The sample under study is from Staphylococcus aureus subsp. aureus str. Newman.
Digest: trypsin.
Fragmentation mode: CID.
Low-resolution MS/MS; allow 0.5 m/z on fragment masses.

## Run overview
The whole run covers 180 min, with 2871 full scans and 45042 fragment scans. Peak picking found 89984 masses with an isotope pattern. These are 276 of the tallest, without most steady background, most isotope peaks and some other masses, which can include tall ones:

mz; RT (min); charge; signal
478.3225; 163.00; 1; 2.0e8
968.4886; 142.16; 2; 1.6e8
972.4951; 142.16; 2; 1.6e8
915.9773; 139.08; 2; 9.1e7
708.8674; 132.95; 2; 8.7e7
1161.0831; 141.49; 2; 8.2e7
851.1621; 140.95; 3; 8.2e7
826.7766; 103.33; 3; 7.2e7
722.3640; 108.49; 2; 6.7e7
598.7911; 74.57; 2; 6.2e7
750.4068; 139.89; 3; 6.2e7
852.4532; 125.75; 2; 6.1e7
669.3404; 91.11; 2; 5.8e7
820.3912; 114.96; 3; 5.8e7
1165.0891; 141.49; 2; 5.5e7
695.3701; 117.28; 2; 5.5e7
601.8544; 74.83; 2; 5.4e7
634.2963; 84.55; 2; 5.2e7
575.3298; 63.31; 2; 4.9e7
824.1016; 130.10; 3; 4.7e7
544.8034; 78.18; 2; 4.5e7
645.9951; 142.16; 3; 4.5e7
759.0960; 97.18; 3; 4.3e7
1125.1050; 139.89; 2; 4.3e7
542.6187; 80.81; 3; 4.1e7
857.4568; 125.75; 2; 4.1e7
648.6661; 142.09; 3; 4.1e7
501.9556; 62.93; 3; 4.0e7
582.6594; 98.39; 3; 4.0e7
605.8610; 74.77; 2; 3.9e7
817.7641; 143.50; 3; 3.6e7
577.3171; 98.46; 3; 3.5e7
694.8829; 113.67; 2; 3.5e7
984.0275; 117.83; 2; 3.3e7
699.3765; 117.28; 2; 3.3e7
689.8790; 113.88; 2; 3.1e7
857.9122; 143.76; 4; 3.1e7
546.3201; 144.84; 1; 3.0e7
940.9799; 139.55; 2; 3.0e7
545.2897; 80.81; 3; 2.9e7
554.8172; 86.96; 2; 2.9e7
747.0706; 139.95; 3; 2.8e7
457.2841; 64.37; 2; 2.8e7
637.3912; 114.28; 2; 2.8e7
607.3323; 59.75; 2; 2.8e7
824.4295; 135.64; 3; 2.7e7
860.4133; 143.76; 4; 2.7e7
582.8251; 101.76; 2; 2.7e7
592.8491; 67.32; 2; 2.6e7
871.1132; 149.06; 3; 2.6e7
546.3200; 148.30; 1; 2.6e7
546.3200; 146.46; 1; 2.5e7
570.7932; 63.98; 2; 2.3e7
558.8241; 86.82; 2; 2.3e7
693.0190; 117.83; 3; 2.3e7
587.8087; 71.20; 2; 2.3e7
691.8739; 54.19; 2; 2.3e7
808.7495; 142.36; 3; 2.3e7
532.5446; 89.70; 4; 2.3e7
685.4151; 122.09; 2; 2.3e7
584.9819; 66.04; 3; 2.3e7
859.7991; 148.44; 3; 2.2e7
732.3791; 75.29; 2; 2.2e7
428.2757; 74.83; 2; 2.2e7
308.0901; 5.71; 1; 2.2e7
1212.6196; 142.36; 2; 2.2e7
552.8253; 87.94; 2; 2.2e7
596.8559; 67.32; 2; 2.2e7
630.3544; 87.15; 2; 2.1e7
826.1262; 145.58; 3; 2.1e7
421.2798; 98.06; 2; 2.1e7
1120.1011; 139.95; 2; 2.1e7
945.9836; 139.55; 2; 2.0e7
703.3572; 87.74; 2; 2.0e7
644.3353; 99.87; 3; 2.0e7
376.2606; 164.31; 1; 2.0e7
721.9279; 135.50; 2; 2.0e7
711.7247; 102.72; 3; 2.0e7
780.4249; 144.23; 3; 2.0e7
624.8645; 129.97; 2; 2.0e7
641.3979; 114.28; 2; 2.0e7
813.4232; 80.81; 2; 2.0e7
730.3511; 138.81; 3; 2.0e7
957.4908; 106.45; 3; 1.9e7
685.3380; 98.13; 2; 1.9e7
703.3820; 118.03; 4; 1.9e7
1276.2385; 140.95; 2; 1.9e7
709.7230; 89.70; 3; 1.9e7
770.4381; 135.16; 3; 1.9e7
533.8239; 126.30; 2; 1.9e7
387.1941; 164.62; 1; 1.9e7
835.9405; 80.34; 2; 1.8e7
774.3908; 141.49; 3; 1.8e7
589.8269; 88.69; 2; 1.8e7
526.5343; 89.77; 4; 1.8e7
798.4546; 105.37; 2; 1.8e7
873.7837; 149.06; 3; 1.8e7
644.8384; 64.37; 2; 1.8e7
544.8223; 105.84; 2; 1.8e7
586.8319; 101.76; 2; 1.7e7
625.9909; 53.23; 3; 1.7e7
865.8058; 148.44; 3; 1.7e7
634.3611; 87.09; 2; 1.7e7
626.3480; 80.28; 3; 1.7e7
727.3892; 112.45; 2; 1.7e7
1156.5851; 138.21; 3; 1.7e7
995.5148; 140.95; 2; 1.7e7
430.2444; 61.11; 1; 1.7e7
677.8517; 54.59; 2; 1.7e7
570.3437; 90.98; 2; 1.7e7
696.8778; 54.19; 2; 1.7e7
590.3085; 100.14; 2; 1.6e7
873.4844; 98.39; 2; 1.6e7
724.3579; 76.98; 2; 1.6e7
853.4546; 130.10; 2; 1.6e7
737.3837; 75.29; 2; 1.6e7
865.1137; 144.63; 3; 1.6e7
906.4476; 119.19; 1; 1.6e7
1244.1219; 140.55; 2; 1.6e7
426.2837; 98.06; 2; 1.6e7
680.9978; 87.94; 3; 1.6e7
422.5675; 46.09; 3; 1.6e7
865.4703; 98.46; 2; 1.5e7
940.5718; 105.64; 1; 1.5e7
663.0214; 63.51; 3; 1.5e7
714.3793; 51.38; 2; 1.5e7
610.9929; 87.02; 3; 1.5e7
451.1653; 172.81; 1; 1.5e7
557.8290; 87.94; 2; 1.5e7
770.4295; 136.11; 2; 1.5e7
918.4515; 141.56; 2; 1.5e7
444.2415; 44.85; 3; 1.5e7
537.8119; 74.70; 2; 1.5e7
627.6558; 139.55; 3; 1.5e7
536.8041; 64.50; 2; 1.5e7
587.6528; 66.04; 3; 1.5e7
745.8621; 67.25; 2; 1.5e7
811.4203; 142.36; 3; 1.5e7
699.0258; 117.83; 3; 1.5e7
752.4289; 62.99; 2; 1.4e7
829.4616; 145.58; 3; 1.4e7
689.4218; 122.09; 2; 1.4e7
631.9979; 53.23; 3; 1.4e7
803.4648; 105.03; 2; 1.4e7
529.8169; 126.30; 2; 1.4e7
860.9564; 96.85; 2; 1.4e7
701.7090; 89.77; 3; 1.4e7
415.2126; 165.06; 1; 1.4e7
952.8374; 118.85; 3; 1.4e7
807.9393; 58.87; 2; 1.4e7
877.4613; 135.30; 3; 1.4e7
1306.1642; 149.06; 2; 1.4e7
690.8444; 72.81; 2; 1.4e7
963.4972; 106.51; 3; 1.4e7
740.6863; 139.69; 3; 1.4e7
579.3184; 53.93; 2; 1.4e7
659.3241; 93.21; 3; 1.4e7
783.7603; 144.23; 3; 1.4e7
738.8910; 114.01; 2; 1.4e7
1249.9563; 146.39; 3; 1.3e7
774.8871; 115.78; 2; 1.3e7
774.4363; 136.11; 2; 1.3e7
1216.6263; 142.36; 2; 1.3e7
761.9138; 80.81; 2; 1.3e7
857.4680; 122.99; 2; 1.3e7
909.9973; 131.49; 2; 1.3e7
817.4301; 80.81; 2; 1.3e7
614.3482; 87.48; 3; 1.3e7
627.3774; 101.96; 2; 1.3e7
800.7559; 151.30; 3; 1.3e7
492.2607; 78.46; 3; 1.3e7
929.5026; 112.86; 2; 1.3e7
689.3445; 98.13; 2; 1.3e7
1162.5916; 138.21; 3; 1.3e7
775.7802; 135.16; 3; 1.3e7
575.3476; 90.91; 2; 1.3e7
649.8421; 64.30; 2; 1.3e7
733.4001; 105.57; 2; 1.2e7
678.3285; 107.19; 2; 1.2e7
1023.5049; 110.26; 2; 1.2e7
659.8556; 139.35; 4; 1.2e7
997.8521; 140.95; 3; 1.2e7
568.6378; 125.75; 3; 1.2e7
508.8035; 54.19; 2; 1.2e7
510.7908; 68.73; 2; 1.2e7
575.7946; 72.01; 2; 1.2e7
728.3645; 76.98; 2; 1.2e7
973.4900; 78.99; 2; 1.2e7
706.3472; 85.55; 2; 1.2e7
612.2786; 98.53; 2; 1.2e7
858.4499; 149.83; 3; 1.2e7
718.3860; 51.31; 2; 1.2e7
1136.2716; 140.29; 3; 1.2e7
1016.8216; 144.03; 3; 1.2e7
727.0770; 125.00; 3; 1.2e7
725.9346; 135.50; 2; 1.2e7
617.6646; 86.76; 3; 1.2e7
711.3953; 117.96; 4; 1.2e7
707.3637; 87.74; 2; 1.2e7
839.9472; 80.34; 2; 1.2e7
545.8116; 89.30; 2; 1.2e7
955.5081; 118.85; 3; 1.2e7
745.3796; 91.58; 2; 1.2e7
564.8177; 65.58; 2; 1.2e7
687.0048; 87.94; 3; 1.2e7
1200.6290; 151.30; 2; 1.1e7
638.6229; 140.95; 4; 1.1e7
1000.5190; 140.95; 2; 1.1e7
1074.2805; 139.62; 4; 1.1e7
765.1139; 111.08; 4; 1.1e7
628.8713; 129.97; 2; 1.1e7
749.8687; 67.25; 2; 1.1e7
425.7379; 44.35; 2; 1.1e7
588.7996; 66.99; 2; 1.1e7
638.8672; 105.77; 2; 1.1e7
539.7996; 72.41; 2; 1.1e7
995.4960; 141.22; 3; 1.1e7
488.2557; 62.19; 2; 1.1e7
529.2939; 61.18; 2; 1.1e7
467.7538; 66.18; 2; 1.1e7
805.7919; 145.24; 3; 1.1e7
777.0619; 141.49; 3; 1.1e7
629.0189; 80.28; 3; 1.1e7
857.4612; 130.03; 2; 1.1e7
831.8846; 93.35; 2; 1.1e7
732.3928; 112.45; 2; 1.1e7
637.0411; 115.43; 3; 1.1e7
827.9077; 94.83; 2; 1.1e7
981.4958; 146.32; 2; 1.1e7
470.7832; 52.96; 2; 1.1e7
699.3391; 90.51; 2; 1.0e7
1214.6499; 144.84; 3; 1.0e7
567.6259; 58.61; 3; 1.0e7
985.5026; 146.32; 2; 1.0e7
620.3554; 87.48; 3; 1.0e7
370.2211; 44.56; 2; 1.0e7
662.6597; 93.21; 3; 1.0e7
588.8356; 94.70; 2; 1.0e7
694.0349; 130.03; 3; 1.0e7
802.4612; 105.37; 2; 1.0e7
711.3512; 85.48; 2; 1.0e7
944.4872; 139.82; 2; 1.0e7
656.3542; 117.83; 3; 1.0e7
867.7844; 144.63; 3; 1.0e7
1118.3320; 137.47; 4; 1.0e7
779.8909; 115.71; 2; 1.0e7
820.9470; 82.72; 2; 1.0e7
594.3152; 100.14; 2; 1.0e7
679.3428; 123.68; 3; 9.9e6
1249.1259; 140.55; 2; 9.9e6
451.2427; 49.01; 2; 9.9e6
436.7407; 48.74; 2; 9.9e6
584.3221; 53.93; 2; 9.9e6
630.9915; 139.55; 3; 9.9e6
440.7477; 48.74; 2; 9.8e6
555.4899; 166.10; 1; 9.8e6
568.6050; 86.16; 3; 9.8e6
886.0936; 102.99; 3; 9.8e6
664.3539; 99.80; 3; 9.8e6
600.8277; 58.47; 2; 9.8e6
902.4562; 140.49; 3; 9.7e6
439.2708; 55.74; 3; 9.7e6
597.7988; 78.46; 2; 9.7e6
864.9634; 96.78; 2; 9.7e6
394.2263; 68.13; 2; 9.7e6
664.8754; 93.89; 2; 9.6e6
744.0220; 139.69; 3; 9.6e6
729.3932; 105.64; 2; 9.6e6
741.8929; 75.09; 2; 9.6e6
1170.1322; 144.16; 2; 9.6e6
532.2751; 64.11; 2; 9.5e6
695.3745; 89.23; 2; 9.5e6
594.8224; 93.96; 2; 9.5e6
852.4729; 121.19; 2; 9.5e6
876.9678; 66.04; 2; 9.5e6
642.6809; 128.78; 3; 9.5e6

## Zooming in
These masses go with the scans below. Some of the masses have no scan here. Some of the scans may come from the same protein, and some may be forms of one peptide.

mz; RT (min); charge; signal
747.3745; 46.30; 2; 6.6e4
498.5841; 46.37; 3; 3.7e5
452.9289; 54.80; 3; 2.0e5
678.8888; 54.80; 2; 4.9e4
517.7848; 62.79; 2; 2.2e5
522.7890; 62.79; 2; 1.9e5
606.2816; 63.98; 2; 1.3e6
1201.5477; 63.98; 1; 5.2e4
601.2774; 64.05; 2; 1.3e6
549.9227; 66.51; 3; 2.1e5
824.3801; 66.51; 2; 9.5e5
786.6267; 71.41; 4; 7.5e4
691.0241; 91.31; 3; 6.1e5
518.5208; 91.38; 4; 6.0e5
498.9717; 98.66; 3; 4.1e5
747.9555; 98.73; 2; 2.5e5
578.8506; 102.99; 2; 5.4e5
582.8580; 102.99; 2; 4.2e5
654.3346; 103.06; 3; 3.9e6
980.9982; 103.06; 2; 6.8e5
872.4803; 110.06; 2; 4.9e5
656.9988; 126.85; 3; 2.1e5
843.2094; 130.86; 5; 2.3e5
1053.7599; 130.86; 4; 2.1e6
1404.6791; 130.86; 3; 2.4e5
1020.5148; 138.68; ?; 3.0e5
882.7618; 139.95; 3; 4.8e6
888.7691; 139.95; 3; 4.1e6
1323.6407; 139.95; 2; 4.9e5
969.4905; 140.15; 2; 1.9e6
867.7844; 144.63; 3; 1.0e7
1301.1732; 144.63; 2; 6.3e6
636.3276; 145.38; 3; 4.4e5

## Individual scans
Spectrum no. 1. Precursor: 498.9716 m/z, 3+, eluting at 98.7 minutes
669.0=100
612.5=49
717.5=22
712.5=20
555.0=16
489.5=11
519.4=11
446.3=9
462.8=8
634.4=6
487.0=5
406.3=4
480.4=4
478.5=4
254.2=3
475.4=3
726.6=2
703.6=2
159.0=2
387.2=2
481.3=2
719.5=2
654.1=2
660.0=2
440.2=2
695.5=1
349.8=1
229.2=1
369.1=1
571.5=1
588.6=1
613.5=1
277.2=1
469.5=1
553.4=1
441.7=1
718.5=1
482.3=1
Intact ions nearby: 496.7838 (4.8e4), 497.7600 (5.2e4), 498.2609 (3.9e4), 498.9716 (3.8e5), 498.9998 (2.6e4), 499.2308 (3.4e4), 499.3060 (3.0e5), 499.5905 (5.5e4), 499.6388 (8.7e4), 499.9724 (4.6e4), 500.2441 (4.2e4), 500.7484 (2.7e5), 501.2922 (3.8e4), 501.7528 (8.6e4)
Ion assignments:
mz,ion
669.0,y12^2+
612.5,y11^2+
712.5,y13^2+
555.0,y10^2+
519.4,y9^2+
446.3,y12^3+
462.8,y8^2+
406.3,y7^2+
254.2,b3-H2O
475.4,y13^3+
703.6,y13-H2O^2+
159.0,b2
387.2,b4
What it could be:
#1 ASLDAILLNARPIK (confidence 0.99)
From: Bifunctional protein PyrR (pyrR, A6QG99)

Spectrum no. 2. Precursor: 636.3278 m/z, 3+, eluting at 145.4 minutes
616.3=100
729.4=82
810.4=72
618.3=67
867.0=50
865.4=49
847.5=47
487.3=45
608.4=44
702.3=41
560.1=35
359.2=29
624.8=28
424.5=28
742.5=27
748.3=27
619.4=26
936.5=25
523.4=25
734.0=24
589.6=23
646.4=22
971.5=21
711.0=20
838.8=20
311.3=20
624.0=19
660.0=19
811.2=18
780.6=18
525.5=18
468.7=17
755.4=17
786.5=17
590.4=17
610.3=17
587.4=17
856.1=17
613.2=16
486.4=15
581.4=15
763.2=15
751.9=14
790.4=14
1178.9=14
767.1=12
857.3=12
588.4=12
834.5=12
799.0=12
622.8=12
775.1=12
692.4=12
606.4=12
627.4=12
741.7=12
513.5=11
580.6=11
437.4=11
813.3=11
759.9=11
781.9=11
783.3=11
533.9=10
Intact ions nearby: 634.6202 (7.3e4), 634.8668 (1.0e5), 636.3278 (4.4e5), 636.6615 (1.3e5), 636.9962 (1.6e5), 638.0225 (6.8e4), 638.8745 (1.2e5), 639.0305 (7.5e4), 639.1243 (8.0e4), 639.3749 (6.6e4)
Ion assignments:
mz,ion
616.3,y5
729.4,y6
810.4,b14^2+
867.0,b15^2+
865.4,b7
487.3,y4
702.3,b6
359.2,y3
742.5,y12^2+
936.5,b8
646.4,b11^2+
971.5,y8
711.0,b12^2+
311.3,b3
468.7,b8^2+
587.4,b5
856.1,y14^2+
486.4,y8^2+
799.0,y13^2+
775.1,b13^2+
What it could be:
#1 [+26.0157]-AVNLYDYANQLEQALR (confidence 0.85)
From: UPF0342 protein NWMN_1737 (NWMN_1737, A6QI27)

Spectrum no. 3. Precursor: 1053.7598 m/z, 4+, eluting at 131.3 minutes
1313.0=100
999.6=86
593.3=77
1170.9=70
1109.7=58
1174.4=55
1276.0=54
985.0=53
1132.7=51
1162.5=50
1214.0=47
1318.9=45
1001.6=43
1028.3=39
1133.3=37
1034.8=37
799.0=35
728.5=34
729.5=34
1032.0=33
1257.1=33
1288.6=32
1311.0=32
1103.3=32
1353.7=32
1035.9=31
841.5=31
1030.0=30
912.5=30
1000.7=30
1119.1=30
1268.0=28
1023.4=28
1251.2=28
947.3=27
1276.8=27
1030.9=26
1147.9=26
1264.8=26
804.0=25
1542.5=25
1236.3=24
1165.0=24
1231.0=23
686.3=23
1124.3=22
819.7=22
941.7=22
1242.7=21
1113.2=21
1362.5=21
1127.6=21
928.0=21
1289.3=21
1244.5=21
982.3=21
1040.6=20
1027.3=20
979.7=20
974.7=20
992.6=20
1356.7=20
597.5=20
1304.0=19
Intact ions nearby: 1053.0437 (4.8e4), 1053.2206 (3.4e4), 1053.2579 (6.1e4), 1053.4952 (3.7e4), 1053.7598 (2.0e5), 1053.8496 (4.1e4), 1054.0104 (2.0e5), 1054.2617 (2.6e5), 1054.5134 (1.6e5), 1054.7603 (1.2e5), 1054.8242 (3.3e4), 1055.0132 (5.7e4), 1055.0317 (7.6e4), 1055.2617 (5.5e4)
Ion assignments:
mz,ion
999.6,y9
1170.9,y31^3+
1276.0,y34^3+
985.0,y26^3+
1162.5,b31^3+
1214.0,y32^3+
728.5,y6
1288.6,y23^2+
1311.0,b35^3+
841.5,y7
912.5,y8
1000.7,y9 isotope
1268.0,b34^3+
1023.4,y27^3+
947.3,y25^3+ or b25-H2O^3+
804.0,y14^2+
686.3,b6-NH3
1124.3,y20^2+
819.7,b14^2+
597.5,y5
1304.0,b23^2+
What it could be:
#1 QMQGEEIAEEDLQK[+8.0142]AQEQAQAIEK[+8.0142]DENISALMNAEQK[+8.0142] (confidence 0.99)
From: UPF0342 protein NWMN_1737 (NWMN_1737, A6QI27)

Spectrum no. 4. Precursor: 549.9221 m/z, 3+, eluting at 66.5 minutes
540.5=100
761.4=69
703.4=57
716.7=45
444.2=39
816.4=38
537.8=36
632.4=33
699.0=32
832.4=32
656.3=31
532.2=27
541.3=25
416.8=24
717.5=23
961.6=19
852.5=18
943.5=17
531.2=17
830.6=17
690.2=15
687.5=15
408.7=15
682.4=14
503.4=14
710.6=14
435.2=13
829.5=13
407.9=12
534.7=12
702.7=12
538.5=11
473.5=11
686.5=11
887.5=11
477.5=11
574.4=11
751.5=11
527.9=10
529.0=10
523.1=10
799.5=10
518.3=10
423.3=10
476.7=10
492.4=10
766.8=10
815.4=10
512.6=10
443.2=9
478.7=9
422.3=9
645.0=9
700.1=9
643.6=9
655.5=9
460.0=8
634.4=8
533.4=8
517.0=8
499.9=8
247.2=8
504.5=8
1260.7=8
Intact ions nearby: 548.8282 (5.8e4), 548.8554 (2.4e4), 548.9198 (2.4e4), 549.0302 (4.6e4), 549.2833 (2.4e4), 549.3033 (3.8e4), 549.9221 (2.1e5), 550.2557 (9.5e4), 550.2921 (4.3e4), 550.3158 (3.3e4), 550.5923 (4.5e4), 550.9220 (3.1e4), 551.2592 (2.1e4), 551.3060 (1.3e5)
Ion assignments:
mz,ion
761.4,y6
703.4,b6
444.2,b8^2+
816.4,b7
537.8,y9^2+
632.4,y5
832.4,y7
416.8,y7^2+
687.5,b12^2+
408.7,b7^2+
503.4,y4
435.2,b8-H2O^2+
407.9,y7-H2O^2+
473.5,y8^2+
887.5,b8
574.4,b5
751.5,b13^2+ or y13-H2O^2+
815.4,y7-NH3
499.9,b9-H2O^2+
What it could be:
#1 QMQGEEIAEEDLQK (confidence 0.99)
From: UPF0342 protein NWMN_1737 (NWMN_1737, A6QI27)

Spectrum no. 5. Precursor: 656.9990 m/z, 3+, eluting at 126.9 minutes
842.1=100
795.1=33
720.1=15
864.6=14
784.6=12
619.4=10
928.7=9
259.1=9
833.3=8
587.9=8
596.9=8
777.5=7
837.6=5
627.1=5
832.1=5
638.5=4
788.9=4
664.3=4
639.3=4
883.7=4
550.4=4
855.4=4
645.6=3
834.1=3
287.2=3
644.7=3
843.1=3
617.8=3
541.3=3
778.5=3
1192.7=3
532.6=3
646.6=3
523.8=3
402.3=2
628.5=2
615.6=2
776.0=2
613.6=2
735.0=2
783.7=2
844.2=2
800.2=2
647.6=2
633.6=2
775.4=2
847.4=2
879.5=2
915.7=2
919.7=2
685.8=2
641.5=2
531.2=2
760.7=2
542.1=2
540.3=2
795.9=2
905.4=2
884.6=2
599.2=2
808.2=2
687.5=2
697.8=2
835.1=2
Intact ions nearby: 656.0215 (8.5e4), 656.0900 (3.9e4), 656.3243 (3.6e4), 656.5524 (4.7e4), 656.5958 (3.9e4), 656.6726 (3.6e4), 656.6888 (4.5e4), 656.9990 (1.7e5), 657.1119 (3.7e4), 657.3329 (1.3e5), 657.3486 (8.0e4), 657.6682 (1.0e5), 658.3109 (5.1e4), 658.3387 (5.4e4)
Ion assignments:
mz,ion
842.1,y13^2+
720.1,y11^2+
784.6,y12^2+
259.1,a2
833.3,y13-H2O^2+ or y13-NH3^2+
596.9,b9^2+
777.5,y6
664.3,y5
550.4,y4
287.2,b2
778.5,y6 isotope
1192.7,b9
402.3,b3
What it could be:
#1 [+26.0157]-LFDEFRETQINFQQK (confidence 0.80)
From: UPF0342 protein NWMN_1737 (NWMN_1737, A6QI27), if the peptide is right

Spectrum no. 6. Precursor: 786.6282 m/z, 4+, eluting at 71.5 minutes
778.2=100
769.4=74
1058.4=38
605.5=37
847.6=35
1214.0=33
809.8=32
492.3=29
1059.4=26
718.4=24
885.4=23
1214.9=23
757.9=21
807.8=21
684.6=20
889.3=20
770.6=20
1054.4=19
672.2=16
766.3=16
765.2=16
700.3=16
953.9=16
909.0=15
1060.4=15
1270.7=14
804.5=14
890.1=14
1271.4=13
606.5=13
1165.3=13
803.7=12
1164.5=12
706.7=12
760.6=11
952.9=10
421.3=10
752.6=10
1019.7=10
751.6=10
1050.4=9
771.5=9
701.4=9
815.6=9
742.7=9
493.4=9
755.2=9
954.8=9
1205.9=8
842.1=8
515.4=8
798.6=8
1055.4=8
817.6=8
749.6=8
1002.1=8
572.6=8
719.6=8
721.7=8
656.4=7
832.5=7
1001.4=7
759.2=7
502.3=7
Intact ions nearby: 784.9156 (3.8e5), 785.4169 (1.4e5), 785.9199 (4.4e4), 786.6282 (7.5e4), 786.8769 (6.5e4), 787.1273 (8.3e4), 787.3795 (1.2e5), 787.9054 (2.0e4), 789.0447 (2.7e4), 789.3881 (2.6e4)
Ion assignments:
mz,ion
1058.4,b19^2+
605.5,y5
1214.0,b22^2+
809.8,b22^3+
492.3,y4
718.4,y6
807.8,y14^2+
684.6,b13^2+
889.3,y15^2+
1054.4,y18^2+
953.9,y16^2+
606.5,y5 isotope
1164.5,b21^2+
421.3,y3
815.6,b15^2+
493.4,y4 isotope
515.4,y9^2+
817.6,y7
572.6,y10^2+
719.6,y6 isotope
502.3,b5
What it could be:
#1 VSNSNHGQNVSNEYVNKENPDVILAMDR (confidence 0.90)
From: Ferrichrome ABC transporter lipoprotein (NWMN_0705, A0A0H3KF36)

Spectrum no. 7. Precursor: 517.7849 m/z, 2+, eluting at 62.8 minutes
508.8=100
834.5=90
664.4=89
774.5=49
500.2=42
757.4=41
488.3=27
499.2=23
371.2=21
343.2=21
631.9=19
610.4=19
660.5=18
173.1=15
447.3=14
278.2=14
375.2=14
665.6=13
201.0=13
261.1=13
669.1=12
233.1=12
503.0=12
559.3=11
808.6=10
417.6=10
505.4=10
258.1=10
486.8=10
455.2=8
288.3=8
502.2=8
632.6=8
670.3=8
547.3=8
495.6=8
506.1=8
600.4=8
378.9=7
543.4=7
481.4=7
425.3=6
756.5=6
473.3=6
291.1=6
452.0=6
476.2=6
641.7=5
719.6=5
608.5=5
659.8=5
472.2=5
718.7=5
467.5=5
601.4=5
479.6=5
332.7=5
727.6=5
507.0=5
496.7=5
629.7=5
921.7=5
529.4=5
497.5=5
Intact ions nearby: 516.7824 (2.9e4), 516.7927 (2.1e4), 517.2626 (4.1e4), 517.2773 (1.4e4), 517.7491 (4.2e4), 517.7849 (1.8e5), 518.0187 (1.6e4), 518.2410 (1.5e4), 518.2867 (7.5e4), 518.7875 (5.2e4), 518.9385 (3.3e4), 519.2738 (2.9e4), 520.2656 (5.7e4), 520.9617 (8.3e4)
Ion assignments:
mz,ion
508.8,precursor-H2O^2+
774.5,y7
488.3,y4
660.5,y6 or b6
375.2,y3 or b3
261.1,b2
233.1,a2
559.3,y5
547.3,b5
756.5,y7-H2O
476.2,b4
921.7,y8
529.4,b5-H2O
What it could be:
#1 LFNTALAER (confidence 0.99)
From: Uncharacterized protein (NWMN_0947, A0A0H3K7Y9)

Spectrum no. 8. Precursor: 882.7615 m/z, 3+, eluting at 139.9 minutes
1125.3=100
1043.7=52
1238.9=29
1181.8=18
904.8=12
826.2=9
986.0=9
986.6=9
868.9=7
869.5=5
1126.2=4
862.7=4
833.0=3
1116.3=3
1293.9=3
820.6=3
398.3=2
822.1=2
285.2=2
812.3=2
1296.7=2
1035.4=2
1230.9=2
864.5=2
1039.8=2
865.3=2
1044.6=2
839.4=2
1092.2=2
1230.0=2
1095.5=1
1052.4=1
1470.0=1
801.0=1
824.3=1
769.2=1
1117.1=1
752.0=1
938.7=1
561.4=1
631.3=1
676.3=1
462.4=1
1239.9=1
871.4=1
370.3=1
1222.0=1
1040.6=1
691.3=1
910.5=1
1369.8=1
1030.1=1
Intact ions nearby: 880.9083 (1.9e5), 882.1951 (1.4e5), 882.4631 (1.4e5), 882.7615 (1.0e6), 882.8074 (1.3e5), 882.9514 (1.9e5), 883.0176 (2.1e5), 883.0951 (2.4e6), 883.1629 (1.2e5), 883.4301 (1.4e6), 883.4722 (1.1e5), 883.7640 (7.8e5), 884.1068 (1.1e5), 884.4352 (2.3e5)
Ion assignments:
mz,ion
1125.3,y18^2+
1043.7,y17^2+
1238.9,y20^2+
1181.8,y19^2+
904.8,y15^2+
826.2,y20^3+
986.0,y16^2+
868.9,y14^2+
398.3,b4
285.2,b3
812.3,y13^2+
What it could be:
#1 AVNLYDYANQLEQALRESEEYK (confidence 0.90)
From: UPF0342 protein NWMN_1737 (NWMN_1737, A6QI27)

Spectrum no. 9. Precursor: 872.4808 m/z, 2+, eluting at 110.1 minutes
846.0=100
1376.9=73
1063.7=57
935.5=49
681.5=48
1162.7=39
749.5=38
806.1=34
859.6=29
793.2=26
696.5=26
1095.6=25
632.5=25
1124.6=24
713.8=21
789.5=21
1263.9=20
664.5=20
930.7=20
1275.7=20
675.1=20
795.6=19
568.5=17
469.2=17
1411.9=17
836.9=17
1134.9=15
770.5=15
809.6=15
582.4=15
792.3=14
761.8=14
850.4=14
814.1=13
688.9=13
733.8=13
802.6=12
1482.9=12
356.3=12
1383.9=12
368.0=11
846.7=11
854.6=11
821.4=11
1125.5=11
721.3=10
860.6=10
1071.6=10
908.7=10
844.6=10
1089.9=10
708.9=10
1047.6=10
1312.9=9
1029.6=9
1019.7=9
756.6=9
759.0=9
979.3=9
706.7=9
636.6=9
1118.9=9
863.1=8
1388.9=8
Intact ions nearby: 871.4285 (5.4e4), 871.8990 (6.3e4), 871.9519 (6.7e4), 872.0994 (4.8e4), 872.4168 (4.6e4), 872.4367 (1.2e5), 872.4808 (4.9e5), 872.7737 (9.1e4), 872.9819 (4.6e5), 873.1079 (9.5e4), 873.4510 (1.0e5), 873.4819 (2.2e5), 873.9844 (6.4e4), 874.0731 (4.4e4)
Ion assignments:
mz,ion
1376.9,b12
1063.7,y9
935.5,y8
681.5,b6
1162.7,y10
806.1,b14^2+
1263.9,b11
664.5,b6-NH3
1275.7,y11
469.2,b4
1134.9,b10
809.6,b7
582.4,b5
356.3,b3
1019.7,b9
759.0,y13^2+
1388.9,y12
What it could be:
#1 INQIIVKPLDEIYAD (confidence 0.99)
From: UPF0342 protein NWMN_1737 (NWMN_1737, A6QI27)

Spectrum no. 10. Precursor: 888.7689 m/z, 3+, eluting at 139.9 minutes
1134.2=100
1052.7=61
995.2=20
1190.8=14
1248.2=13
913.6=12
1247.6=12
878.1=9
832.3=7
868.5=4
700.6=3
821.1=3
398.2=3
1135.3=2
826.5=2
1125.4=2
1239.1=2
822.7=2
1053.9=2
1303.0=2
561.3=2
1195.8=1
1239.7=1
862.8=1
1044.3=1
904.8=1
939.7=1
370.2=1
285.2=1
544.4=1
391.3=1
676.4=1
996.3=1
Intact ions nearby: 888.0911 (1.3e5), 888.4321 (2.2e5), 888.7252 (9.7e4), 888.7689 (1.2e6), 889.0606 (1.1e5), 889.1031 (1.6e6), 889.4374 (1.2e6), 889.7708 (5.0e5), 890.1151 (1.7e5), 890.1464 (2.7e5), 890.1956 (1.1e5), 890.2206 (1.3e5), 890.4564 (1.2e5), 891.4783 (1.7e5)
Relative to scan 8, the neutral mass is about 18.02 Da heavier. The peaks in common include that scan's b4. Moved by the same mass, divided by the ion's charge: scan 8's y13^2+ to 821.1, y14^2+ to 878.1, y15^2+ to 913.6, y16^2+ to 995.2, y17^2+ to 1052.7.
Ion assignments:
mz,ion
1134.2,y18^2+
1052.7,y17^2+
995.2,y16^2+
1190.8,y19^2+
913.6,y15^2+
1247.6,y20^2+ or b11-H2O
878.1,y14^2+
832.3,y20^3+
700.6,y11^2+
821.1,y13^2+
398.2,b4
What it could be:
#1 AVNLYDYANQLEQALR[+10.0083]ESEEYK[+8.0142] (confidence 0.90)
From: UPF0342 protein NWMN_1737 (NWMN_1737, A6QI27)

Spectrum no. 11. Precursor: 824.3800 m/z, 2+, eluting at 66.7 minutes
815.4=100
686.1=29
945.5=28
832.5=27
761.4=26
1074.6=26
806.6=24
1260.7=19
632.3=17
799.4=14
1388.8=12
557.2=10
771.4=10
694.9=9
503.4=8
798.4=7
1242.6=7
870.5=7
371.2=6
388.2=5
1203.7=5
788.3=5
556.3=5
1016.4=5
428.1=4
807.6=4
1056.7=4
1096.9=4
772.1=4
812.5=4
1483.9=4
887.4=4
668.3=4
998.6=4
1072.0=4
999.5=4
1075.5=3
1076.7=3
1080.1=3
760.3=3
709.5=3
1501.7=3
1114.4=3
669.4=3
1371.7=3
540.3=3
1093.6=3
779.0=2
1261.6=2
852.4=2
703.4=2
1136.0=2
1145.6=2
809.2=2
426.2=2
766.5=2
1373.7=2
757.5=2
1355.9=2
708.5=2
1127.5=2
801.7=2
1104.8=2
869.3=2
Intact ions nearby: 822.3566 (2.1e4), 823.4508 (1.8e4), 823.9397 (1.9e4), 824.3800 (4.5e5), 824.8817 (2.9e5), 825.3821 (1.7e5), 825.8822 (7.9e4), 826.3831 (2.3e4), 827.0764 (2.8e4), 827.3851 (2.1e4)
The same neutral mass as scan 4, in a different charge state and at about the same time. Shared peaks include that scan's b6, b8, y4, y5, y6 and y7.
Ion assignments:
mz,ion
815.4,precursor-H2O^2+
686.1,y12-H2O^2+
945.5,y8
832.5,y7
761.4,y6
1074.6,y9
1260.7,y11
632.3,y5
799.4,b7-NH3
1388.8,y12
557.2,b5-NH3
694.9,y12^2+
503.4,y4
798.4,b7-H2O
371.2,b3-NH3
1203.7,y10
556.3,b5-H2O
1016.4,b9
428.1,b4-NH3
887.4,b8
998.6,b9-H2O
1075.5,y9 isotope
1371.7,y12-NH3
1261.6,y11 isotope
703.4,b6
1145.6,b10
1373.7,b12
1127.5,b10-H2O
869.3,b8-H2O
What it could be:
#1 QMQGEEIAEEDLQK (confidence 0.99)
From: UPF0342 protein NWMN_1737 (NWMN_1737, A6QI27)

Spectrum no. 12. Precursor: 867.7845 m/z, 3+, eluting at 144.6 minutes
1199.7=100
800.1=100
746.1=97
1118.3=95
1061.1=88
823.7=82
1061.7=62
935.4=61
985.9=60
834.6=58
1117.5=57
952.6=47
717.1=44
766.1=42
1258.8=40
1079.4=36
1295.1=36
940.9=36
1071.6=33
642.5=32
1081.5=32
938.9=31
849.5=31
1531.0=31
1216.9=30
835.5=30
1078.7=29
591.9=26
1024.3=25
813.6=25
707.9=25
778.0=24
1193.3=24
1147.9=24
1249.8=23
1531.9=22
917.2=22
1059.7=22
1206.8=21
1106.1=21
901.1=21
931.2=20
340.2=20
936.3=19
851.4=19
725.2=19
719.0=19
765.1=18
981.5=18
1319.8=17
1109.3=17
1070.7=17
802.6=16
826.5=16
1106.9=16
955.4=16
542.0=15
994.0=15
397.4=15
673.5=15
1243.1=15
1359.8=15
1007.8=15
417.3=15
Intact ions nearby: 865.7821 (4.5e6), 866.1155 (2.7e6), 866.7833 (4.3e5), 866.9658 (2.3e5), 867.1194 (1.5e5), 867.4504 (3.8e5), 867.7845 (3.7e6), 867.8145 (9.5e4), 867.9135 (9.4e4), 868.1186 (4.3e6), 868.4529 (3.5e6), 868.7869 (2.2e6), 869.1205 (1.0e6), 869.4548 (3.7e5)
Ion assignments:
mz,ion
1061.1,b18^2+
935.4,y8
1117.5,b19^2+
766.1,b13^2+
940.9,y16^2+
1071.6,y9
642.5,y11^2+
938.9,b16^2+
1531.0,b13
1078.7,y18^2+
1531.9,b13 isotope
1059.7,b9-H2O
936.3,y8 isotope
725.2,y6
What it could be:
#1 MSQVFQEINQIIVK[+8.0142]PLDEIYAD (confidence 0.85)
From: UPF0342 protein NWMN_1737 (NWMN_1737, A6QI27)

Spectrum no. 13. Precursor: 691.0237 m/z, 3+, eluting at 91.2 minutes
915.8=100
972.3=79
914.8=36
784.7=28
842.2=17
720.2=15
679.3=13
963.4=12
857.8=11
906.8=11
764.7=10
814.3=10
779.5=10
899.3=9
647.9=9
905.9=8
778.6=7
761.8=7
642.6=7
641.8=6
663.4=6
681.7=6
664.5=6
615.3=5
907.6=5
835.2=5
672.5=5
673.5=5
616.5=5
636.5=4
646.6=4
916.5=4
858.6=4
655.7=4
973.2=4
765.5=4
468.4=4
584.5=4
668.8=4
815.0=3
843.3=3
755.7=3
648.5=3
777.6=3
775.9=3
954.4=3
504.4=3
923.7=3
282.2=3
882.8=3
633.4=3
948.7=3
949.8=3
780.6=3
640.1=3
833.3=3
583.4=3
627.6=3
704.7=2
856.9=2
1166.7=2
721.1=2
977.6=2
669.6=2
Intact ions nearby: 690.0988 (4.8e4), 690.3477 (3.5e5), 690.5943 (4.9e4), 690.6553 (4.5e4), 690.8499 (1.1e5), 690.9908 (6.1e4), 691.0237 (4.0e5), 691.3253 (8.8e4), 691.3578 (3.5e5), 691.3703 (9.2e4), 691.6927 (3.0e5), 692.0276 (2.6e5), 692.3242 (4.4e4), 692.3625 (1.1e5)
Ion assignments:
mz,ion
915.8,y14^2+
972.3,y15^2+
784.7,y12^2+
842.2,y13^2+
720.2,y11^2+
963.4,b15^2+ or y15-H2O^2+
906.8,y14-H2O^2+ or y14-NH3^2+
899.3,b14^2+
647.9,b10^2+
615.3,b5-H2O
835.2,b13^2+
777.6,y6
633.4,b5
1166.7,b9
What it could be:
#1 KLFDEFRETQINFQQK (confidence 0.99)
From: UPF0342 protein NWMN_1737 (NWMN_1737, A6QI27)

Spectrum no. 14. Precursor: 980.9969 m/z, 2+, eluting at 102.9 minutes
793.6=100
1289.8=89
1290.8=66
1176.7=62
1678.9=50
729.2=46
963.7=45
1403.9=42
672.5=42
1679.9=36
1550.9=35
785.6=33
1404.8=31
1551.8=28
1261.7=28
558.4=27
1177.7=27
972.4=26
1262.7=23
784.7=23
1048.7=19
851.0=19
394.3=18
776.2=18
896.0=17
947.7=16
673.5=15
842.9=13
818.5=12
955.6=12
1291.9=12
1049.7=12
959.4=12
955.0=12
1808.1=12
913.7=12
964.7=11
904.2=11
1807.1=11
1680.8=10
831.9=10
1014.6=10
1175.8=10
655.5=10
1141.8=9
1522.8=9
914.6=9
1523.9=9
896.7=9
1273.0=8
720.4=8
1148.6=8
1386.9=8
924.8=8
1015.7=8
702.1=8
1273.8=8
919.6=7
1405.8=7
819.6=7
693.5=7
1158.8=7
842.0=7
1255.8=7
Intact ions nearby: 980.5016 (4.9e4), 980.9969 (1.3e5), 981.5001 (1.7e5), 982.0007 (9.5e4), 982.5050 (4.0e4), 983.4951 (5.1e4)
Ion assignments:
mz,ion
793.6,y12^2+
1289.8,b10
1290.8,b10 isotope
1176.7,b9
1678.9,b13
729.2,y11^2+
1403.9,b11
672.5,y5
1679.9,b13 isotope
1550.9,b12
785.6,y6
1404.8,b11 isotope
1551.8,b12 isotope
558.4,y4
1177.7,b9 isotope
972.4,precursor-H2O^2+
784.7,y12-H2O^2+
1048.7,b8
851.0,y13^2+
394.3,y3-NH3
776.2,b12^2+
947.7,b7
673.5,y5 isotope
818.5,b6
1049.7,b8 isotope
1808.1,b14 isotope
913.7,y7
904.2,b14^2+
1807.1,b14
1014.6,y8
655.5,y10^2+ or y5-NH3
1522.8,a12
896.7,y7-NH3
1386.9,b11-NH3
924.8,y14^2+
1015.7,y8 isotope
919.6,a7
819.6,b6 isotope
693.5,b11-H2O^2+
1158.8,b9-H2O
842.0,y13-H2O^2+
What it could be:
#1 LFDEFR[+10.0083]ETQINFQQK[+8.0142] (confidence 0.99)
From: UPF0342 protein NWMN_1737 (NWMN_1737, A6QI27)

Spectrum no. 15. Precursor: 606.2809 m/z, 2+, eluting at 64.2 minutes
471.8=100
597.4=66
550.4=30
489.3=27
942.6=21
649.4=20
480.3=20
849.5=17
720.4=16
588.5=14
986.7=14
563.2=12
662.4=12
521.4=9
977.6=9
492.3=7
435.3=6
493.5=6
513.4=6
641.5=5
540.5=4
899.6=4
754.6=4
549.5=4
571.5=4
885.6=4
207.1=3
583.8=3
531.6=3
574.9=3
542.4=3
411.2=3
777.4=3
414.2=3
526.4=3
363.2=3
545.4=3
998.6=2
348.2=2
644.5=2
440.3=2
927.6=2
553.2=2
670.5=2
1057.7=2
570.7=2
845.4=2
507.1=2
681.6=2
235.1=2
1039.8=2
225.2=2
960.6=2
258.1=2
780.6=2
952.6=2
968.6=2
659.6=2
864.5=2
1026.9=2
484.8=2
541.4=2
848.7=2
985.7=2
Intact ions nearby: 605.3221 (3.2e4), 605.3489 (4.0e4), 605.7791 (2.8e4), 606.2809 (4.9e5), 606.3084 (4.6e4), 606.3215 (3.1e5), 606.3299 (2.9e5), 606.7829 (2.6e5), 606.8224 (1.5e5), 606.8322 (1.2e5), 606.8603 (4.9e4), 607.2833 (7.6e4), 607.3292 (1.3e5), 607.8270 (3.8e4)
Ion assignments:
mz,ion
597.4,precursor-H2O^2+
550.4,y4
489.3,y8^2+
649.4,y5
480.3,y8-H2O^2+
849.5,y7
720.4,y6
563.2,y9^2+ or b5
662.4,b6
977.6,y8
492.3,b4
435.3,y3
207.1,a2
777.4,b7
363.2,b3
545.4,b5-H2O
348.2,y2
644.5,b6-H2O
864.5,b8
What it could be:
#1 SFQEAVDSYR[+10.0083] (confidence 0.99)
From: Putative phosphoesterase NWMN_0885 (NWMN_0885, A6QFM5) (or a close relative)

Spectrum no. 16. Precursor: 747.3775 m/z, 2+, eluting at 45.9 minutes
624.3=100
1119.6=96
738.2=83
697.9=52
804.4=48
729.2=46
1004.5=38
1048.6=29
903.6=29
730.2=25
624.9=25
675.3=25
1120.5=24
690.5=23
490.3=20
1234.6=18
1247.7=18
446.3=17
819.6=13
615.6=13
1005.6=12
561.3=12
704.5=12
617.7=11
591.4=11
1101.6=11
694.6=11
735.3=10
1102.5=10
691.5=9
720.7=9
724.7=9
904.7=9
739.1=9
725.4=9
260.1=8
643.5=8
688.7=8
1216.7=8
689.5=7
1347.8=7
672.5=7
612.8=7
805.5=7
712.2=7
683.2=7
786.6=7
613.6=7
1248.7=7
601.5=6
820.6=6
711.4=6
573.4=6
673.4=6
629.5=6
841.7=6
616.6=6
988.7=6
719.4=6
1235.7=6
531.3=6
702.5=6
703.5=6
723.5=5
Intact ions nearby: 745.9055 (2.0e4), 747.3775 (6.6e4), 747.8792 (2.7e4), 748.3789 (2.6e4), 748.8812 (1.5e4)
Ion assignments:
mz,ion
624.3,y11^2+
1119.6,y10
738.2,precursor-H2O^2+
697.9,y12^2+
804.4,y7
1004.5,y9
1048.6,b9
903.6,y8
675.3,y6
1120.5,y10 isotope
690.5,b6
490.3,b4
1234.6,b11
1247.7,y11
446.3,y4
819.6,b7
615.6,y11-H2O^2+
1005.6,y9 isotope
561.3,y5
591.4,b5
1101.6,y10-H2O
691.5,b6 isotope
904.7,y8 isotope
1216.7,b11-H2O
1347.8,b12
672.5,b6-H2O
805.5,y7 isotope
786.6,y7-H2O
1248.7,y11 isotope
820.6,b7 isotope
573.4,b5-H2O
1235.7,b11 isotope
What it could be:
#1 VFKDTVENDGEIK (confidence 0.99)
From: Aspartate--tRNA ligase (aspS, A6QHH2)

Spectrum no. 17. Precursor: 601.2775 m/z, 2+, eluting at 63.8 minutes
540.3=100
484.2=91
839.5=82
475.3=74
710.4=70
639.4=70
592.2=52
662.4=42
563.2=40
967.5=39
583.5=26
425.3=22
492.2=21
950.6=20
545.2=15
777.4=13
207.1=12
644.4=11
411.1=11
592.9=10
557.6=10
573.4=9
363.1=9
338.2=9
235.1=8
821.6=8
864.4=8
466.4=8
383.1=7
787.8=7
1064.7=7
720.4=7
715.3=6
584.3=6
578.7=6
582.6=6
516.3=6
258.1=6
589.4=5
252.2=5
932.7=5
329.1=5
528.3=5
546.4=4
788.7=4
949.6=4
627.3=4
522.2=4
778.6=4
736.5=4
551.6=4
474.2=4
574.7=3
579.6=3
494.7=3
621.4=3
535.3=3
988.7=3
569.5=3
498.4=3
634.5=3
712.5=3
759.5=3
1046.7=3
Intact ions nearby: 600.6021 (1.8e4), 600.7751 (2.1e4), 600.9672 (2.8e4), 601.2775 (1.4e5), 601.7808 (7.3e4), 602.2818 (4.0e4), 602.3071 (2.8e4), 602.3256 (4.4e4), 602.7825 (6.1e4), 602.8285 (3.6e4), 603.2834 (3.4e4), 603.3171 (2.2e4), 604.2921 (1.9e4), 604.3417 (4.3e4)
Relative to scan 15, this peptide measures about 10.01 Da lighter. Shared peaks include scan 15's b3, b4, b6, b7 and b8. Shifted by that mass: that scan's y2 to 338.2, y3 to 425.3, y4 to 540.3, y5 to 639.4, y6 to 710.4.
Ion assignments:
mz,ion
540.3,y4
484.2,y8^2+
839.5,y7
475.3,b4-NH3 or y8-H2O^2+
710.4,y6
639.4,y5
592.2,precursor-H2O^2+
662.4,b6
563.2,b5
967.5,y8
425.3,y3
492.2,b4
545.2,b5-H2O
777.4,b7
207.1,a2
644.4,b6-H2O
363.1,b3
338.2,y2
235.1,b2
864.4,b8
949.6,y8-H2O
522.2,y4-H2O
474.2,b4-H2O
621.4,y5-H2O
535.3,a5
What it could be:
#1 SFQEAVDSYR (confidence 0.99)
From: Putative phosphoesterase NWMN_0885 (NWMN_0885, A6QFM5) (or a close relative)

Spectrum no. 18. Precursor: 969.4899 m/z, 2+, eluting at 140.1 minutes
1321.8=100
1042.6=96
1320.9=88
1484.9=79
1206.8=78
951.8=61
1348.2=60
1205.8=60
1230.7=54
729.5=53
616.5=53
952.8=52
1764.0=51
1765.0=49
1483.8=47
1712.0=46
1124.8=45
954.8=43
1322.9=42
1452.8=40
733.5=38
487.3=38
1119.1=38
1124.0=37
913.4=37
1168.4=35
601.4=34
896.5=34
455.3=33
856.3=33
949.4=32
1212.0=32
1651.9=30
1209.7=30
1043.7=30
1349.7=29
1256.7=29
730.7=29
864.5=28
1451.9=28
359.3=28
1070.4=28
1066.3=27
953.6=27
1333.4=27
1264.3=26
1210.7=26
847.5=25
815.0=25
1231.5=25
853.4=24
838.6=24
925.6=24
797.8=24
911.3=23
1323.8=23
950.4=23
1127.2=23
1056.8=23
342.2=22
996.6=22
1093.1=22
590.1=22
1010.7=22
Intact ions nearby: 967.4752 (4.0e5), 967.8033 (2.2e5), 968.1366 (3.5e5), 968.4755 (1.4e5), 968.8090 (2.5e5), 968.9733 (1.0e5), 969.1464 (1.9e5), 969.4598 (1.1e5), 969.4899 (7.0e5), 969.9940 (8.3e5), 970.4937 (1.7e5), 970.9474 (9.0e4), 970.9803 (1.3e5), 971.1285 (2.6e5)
Against scan 2, this peptide measures about 31.00 Da heavier. Shared peaks include that scan's y3, y4, y5, y6 and y14^2+. Shifted by that mass: scan 2's b3 to 342.2, b6 to 733.5, b7 to 896.5.
Ion assignments:
mz,ion
1042.6,y9
1320.9,y11
1205.8,y10
729.5,y6
616.5,y5
1764.0,b15
1765.0,b15 isotope
1483.8,y12
733.5,b6
487.3,y4
601.4,b5-NH3
896.5,b7
455.3,b4
856.3,y14^2+
1209.7,b10
1043.7,y9 isotope
1451.9,b12
359.3,y3
1210.7,b10 isotope
342.2,b3
What it could be:
#1 [+57.0215]-AVNLYDYANQLEQALR (confidence 0.70)
From: UPF0342 protein NWMN_1737 (NWMN_1737, A6QI27), if the peptide is right

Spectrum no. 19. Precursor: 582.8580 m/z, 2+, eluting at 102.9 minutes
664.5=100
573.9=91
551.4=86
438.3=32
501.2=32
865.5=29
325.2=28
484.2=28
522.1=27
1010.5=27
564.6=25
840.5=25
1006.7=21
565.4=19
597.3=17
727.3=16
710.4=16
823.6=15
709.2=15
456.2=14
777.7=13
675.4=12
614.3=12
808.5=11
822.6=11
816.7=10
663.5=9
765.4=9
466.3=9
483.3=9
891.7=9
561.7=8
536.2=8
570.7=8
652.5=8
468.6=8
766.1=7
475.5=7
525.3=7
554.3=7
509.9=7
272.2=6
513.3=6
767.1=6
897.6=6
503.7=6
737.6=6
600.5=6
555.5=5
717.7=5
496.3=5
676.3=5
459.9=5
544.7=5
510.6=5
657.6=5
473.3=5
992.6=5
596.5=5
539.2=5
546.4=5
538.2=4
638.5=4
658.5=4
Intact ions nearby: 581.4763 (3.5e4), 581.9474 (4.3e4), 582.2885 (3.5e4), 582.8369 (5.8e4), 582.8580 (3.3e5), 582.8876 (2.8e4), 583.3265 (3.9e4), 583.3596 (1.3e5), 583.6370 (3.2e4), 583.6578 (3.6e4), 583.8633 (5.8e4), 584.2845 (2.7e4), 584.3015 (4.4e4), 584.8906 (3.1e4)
Ion assignments:
mz,ion
664.5,y6
573.9,precursor-H2O^2+
551.4,y5
438.3,y4
501.2,b5
325.2,y3
484.2,b5-NH3
1010.5,b10
840.5,b8
1006.7,y9
597.3,b6-NH3
727.3,b7
710.4,b7-NH3
777.7,y7
614.3,b6
483.3,b5-H2O
891.7,y8
554.3,y10^2+
897.6,b9
473.3,a5
992.6,b10-H2O
What it could be:
#1 GTDNLILLGIK[+8.0142] (confidence 0.99)
From: Bifunctional protein PyrR (pyrR, A6QG99)

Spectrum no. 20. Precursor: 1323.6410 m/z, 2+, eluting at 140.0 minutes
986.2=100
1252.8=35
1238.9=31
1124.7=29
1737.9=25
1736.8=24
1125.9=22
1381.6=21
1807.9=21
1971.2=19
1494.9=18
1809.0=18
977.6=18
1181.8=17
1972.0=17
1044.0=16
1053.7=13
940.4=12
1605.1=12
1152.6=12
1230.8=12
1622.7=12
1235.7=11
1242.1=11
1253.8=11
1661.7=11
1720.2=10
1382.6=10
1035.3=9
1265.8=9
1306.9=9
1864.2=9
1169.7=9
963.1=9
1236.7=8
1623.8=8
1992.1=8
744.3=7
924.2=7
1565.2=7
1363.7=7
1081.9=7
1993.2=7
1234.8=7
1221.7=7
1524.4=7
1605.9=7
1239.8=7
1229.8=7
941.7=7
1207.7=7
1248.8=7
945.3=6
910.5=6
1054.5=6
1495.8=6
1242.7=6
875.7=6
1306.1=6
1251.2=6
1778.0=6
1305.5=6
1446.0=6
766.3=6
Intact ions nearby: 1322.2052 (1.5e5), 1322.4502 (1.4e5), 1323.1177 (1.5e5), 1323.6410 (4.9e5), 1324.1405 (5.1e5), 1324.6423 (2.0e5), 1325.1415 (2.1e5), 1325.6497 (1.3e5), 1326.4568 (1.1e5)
Same neutral mass as scan 8, at another charge and at about the same time. Shared peaks include that scan's y16^2+, y19^2+ and y20^2+.
Ion assignments:
mz,ion
986.2,y16^2+
1252.8,y10
1238.9,y20^2+
1124.7,y9 or a10
1737.9,y14 isotope
1736.8,y14
1381.6,y11
1807.9,y15
1971.2,y16
1494.9,y12
1809.0,y15 isotope
1181.8,y19^2+
1972.0,y16 isotope
1053.7,y8
940.4,y7
1152.6,b10
1622.7,y13
1235.7,y10-NH3
1253.8,y10 isotope
1382.6,y11 isotope
1265.8,b11
1236.7,y10-NH3 isotope
1623.8,y13 isotope
1992.1,b17
1363.7,y11-H2O
1993.2,b17 isotope
1234.8,y10-H2O
1248.8,b11-NH3
910.5,b8
1054.5,y8 isotope
1495.8,y12 isotope
766.3,y6-H2O
What it could be:
#1 AVNLYDYANQLEQALRESEEYK (confidence 0.99)
From: UPF0342 protein NWMN_1737 (NWMN_1737, A6QI27)

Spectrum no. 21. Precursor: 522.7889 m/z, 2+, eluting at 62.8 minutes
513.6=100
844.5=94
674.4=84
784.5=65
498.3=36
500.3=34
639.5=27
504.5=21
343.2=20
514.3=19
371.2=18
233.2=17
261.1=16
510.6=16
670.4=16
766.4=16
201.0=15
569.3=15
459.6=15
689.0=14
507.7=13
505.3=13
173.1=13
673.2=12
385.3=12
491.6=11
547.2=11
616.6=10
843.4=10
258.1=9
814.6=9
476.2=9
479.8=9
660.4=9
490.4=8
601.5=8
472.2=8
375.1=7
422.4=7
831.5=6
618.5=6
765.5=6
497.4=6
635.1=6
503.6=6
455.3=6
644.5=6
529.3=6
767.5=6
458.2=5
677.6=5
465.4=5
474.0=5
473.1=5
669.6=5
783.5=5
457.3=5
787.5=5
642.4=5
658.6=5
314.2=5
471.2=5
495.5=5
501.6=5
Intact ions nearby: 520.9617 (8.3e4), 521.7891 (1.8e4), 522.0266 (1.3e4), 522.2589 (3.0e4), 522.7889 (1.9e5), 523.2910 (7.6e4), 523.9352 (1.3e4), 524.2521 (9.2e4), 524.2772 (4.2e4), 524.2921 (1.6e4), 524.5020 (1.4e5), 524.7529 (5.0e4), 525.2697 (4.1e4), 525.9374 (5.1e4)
Against scan 7, the neutral mass is about 10.01 Da heavier. Recurring here: scan 7's b2, b4 and b5. Moved by the same mass: scan 7's y4 to 498.3, y5 to 569.3, y7 to 784.5.
Ion assignments:
mz,ion
513.6,precursor-H2O^2+
784.5,y7
498.3,y4
233.2,a2
261.1,b2
670.4,y6
766.4,y7-H2O
569.3,y5
385.3,y3
547.2,b5
843.4,b8-NH3
476.2,b4
660.4,b6
375.1,b3
529.3,b5-H2O
458.2,b4-H2O
642.4,b6-H2O
314.2,y2
What it could be:
#1 LFNTALAER[+10.0083] (confidence 0.99)
From: Uncharacterized protein (NWMN_0947, A0A0H3K7Y9)

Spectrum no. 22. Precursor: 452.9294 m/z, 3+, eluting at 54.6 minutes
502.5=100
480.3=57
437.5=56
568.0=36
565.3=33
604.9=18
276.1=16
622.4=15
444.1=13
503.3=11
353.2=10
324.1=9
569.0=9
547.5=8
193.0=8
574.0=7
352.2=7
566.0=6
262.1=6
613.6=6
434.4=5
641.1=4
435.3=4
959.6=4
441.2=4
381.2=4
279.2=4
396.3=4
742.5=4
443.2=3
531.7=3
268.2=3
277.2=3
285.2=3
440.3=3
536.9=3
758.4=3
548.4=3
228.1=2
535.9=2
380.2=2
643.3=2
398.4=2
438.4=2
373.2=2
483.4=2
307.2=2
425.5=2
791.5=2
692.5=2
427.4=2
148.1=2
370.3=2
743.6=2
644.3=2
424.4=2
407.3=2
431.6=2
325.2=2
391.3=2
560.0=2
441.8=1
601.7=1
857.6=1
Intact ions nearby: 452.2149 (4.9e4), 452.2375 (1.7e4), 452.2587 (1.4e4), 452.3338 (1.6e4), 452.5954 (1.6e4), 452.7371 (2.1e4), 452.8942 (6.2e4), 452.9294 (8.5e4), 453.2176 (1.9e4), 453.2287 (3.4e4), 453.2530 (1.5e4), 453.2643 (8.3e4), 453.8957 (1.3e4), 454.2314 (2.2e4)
Ion assignments:
mz,ion
480.3,y9^2+
565.3,y11^2+
622.4,y12^2+
324.1,b7-H2O^2+
959.6,y9
381.2,b4-NH3
396.3,y7^2+
285.2,b3
536.9,y10^2+
228.1,b2
380.2,b4-H2O
398.4,b4
791.5,y7
What it could be:
#1 INGIPAVEVHATK[+8.0142] (confidence 0.99)
From: Putative phosphoesterase NWMN_0885 (NWMN_0885, A6QFM5) (or a close relative)

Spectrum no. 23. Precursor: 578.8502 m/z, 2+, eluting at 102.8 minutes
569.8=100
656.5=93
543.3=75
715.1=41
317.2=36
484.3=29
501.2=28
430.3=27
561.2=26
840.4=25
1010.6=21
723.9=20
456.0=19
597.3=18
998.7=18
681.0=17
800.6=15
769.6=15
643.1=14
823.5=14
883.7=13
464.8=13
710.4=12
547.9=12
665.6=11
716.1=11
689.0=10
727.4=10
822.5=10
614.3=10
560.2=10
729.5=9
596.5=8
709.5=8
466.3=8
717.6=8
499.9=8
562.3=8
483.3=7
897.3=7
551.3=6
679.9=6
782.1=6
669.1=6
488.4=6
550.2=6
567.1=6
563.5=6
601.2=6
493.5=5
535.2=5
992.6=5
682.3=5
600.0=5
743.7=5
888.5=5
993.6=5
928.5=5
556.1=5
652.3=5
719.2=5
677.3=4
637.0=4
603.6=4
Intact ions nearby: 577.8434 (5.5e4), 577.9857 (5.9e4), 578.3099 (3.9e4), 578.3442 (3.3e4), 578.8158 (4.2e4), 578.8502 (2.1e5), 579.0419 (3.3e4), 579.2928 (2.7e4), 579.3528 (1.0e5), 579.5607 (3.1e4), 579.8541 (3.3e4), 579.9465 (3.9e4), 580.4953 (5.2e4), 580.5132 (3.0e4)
Relative to scan 19, the neutral mass is about 8.02 Da lighter. Recurring here: that scan's b5, b6, b7, b8 and b10. Moved by the same mass: scan 19's y3 to 317.2, y4 to 430.3, y5 to 543.3, y6 to 656.5, y7 to 769.6.
Ion assignments:
mz,ion
569.8,precursor-H2O^2+
656.5,y6
543.3,y5
317.2,y3
484.3,b5-NH3
501.2,b5
430.3,y4
840.4,b8
1010.6,b10
597.3,b6-NH3
998.7,y9
769.6,y7
823.5,b8-NH3
883.7,y8
710.4,b7-NH3
727.4,b7
822.5,b8-H2O
614.3,b6
709.5,b7-H2O
499.9,y9^2+
483.3,b5-H2O
992.6,b10-H2O
What it could be:
#1 GTDNLILLGIK (confidence 0.99)
From: Bifunctional protein PyrR (pyrR, A6QG99)

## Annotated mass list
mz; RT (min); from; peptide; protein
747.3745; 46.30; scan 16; VFKDTVENDGEIK; aspS
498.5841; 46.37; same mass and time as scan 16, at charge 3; VFKDTVENDGEIK; aspS
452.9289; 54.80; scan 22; INGIPAVEVHATK[+8.0142]; NWMN_0885 (or a close relative)
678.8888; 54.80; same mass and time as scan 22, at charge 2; INGIPAVEVHATK[+8.0142]; NWMN_0885 (or a close relative)
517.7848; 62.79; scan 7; LFNTALAER; Uncharacterized protein (A0A0H3K7Y9)
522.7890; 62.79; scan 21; LFNTALAER[+10.0083]; Uncharacterized protein (A0A0H3K7Y9)
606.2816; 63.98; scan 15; SFQEAVDSYR[+10.0083]; NWMN_0885 (or a close relative)
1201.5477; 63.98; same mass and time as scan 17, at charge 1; SFQEAVDSYR; NWMN_0885 (or a close relative)
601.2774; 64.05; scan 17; SFQEAVDSYR; NWMN_0885 (or a close relative)
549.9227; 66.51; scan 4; QMQGEEIAEEDLQK; NWMN_1737
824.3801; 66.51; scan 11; QMQGEEIAEEDLQK; NWMN_1737
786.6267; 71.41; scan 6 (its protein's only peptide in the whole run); VSNSNHGQNVSNEYVNKENPDVILAMDR; Ferrichrome ABC transporter lipoprotein (A0A0H3KF36) (rests on one peptide)
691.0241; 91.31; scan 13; KLFDEFRETQINFQQK; NWMN_1737
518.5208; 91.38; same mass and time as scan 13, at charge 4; KLFDEFRETQINFQQK; NWMN_1737
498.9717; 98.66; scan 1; ASLDAILLNARPIK; pyrR
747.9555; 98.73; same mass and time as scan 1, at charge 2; ASLDAILLNARPIK; pyrR
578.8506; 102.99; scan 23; GTDNLILLGIK; pyrR
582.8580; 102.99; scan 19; GTDNLILLGIK[+8.0142]; pyrR
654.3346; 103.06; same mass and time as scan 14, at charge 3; LFDEFR[+10.0083]ETQINFQQK[+8.0142]; NWMN_1737
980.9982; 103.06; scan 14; LFDEFR[+10.0083]ETQINFQQK[+8.0142]; NWMN_1737
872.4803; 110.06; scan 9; INQIIVKPLDEIYAD; NWMN_1737
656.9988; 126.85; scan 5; [+26.0157]-LFDEFRETQINFQQK (uncertain); NWMN_1737, if the peptide is right
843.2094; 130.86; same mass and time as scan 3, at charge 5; QMQGEEIAEEDLQK[+8.0142]AQEQAQAIEK[+8.0142]DENISALMNAEQK[+8.0142]; NWMN_1737
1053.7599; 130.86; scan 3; QMQGEEIAEEDLQK[+8.0142]AQEQAQAIEK[+8.0142]DENISALMNAEQK[+8.0142]; NWMN_1737
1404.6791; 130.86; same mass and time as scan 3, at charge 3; QMQGEEIAEEDLQK[+8.0142]AQEQAQAIEK[+8.0142]DENISALMNAEQK[+8.0142]; NWMN_1737
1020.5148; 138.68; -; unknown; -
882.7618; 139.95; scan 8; AVNLYDYANQLEQALRESEEYK; NWMN_1737
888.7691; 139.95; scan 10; AVNLYDYANQLEQALR[+10.0083]ESEEYK[+8.0142]; NWMN_1737
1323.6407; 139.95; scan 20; AVNLYDYANQLEQALRESEEYK; NWMN_1737
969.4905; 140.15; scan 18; [+57.0215]-AVNLYDYANQLEQALR (uncertain); NWMN_1737, if the peptide is right
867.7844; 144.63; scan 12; MSQVFQEINQIIVK[+8.0142]PLDEIYAD; NWMN_1737
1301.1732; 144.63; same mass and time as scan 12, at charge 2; MSQVFQEINQIIVK[+8.0142]PLDEIYAD; NWMN_1737
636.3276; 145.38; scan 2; [+26.0157]-AVNLYDYANQLEQALR; NWMN_1737

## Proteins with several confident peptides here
- Scans 1, 19 and 23: 2 peptides of Bifunctional protein PyrR (pyrR, A6QG99). These scans cover residues 29-39 and 113-126 of its 175 residues.
- Scans 2, 3, 4, 8, 9, 10, 11, 12, 13, 14 and 20: 8 peptides of UPF0342 protein NWMN_1737 (NWMN_1737, A6QI27). These scans cover residues 2-23 and 40-114 of its 114 residues. Scans 5 and 18 may belong here too.
- Scans 15, 17 and 22: 2 peptides of Putative phosphoesterase NWMN_0885 (NWMN_0885, A6QFM5). These scans cover residues 12-21 and 59-71 of its 169 residues. Each could also come from a close relative.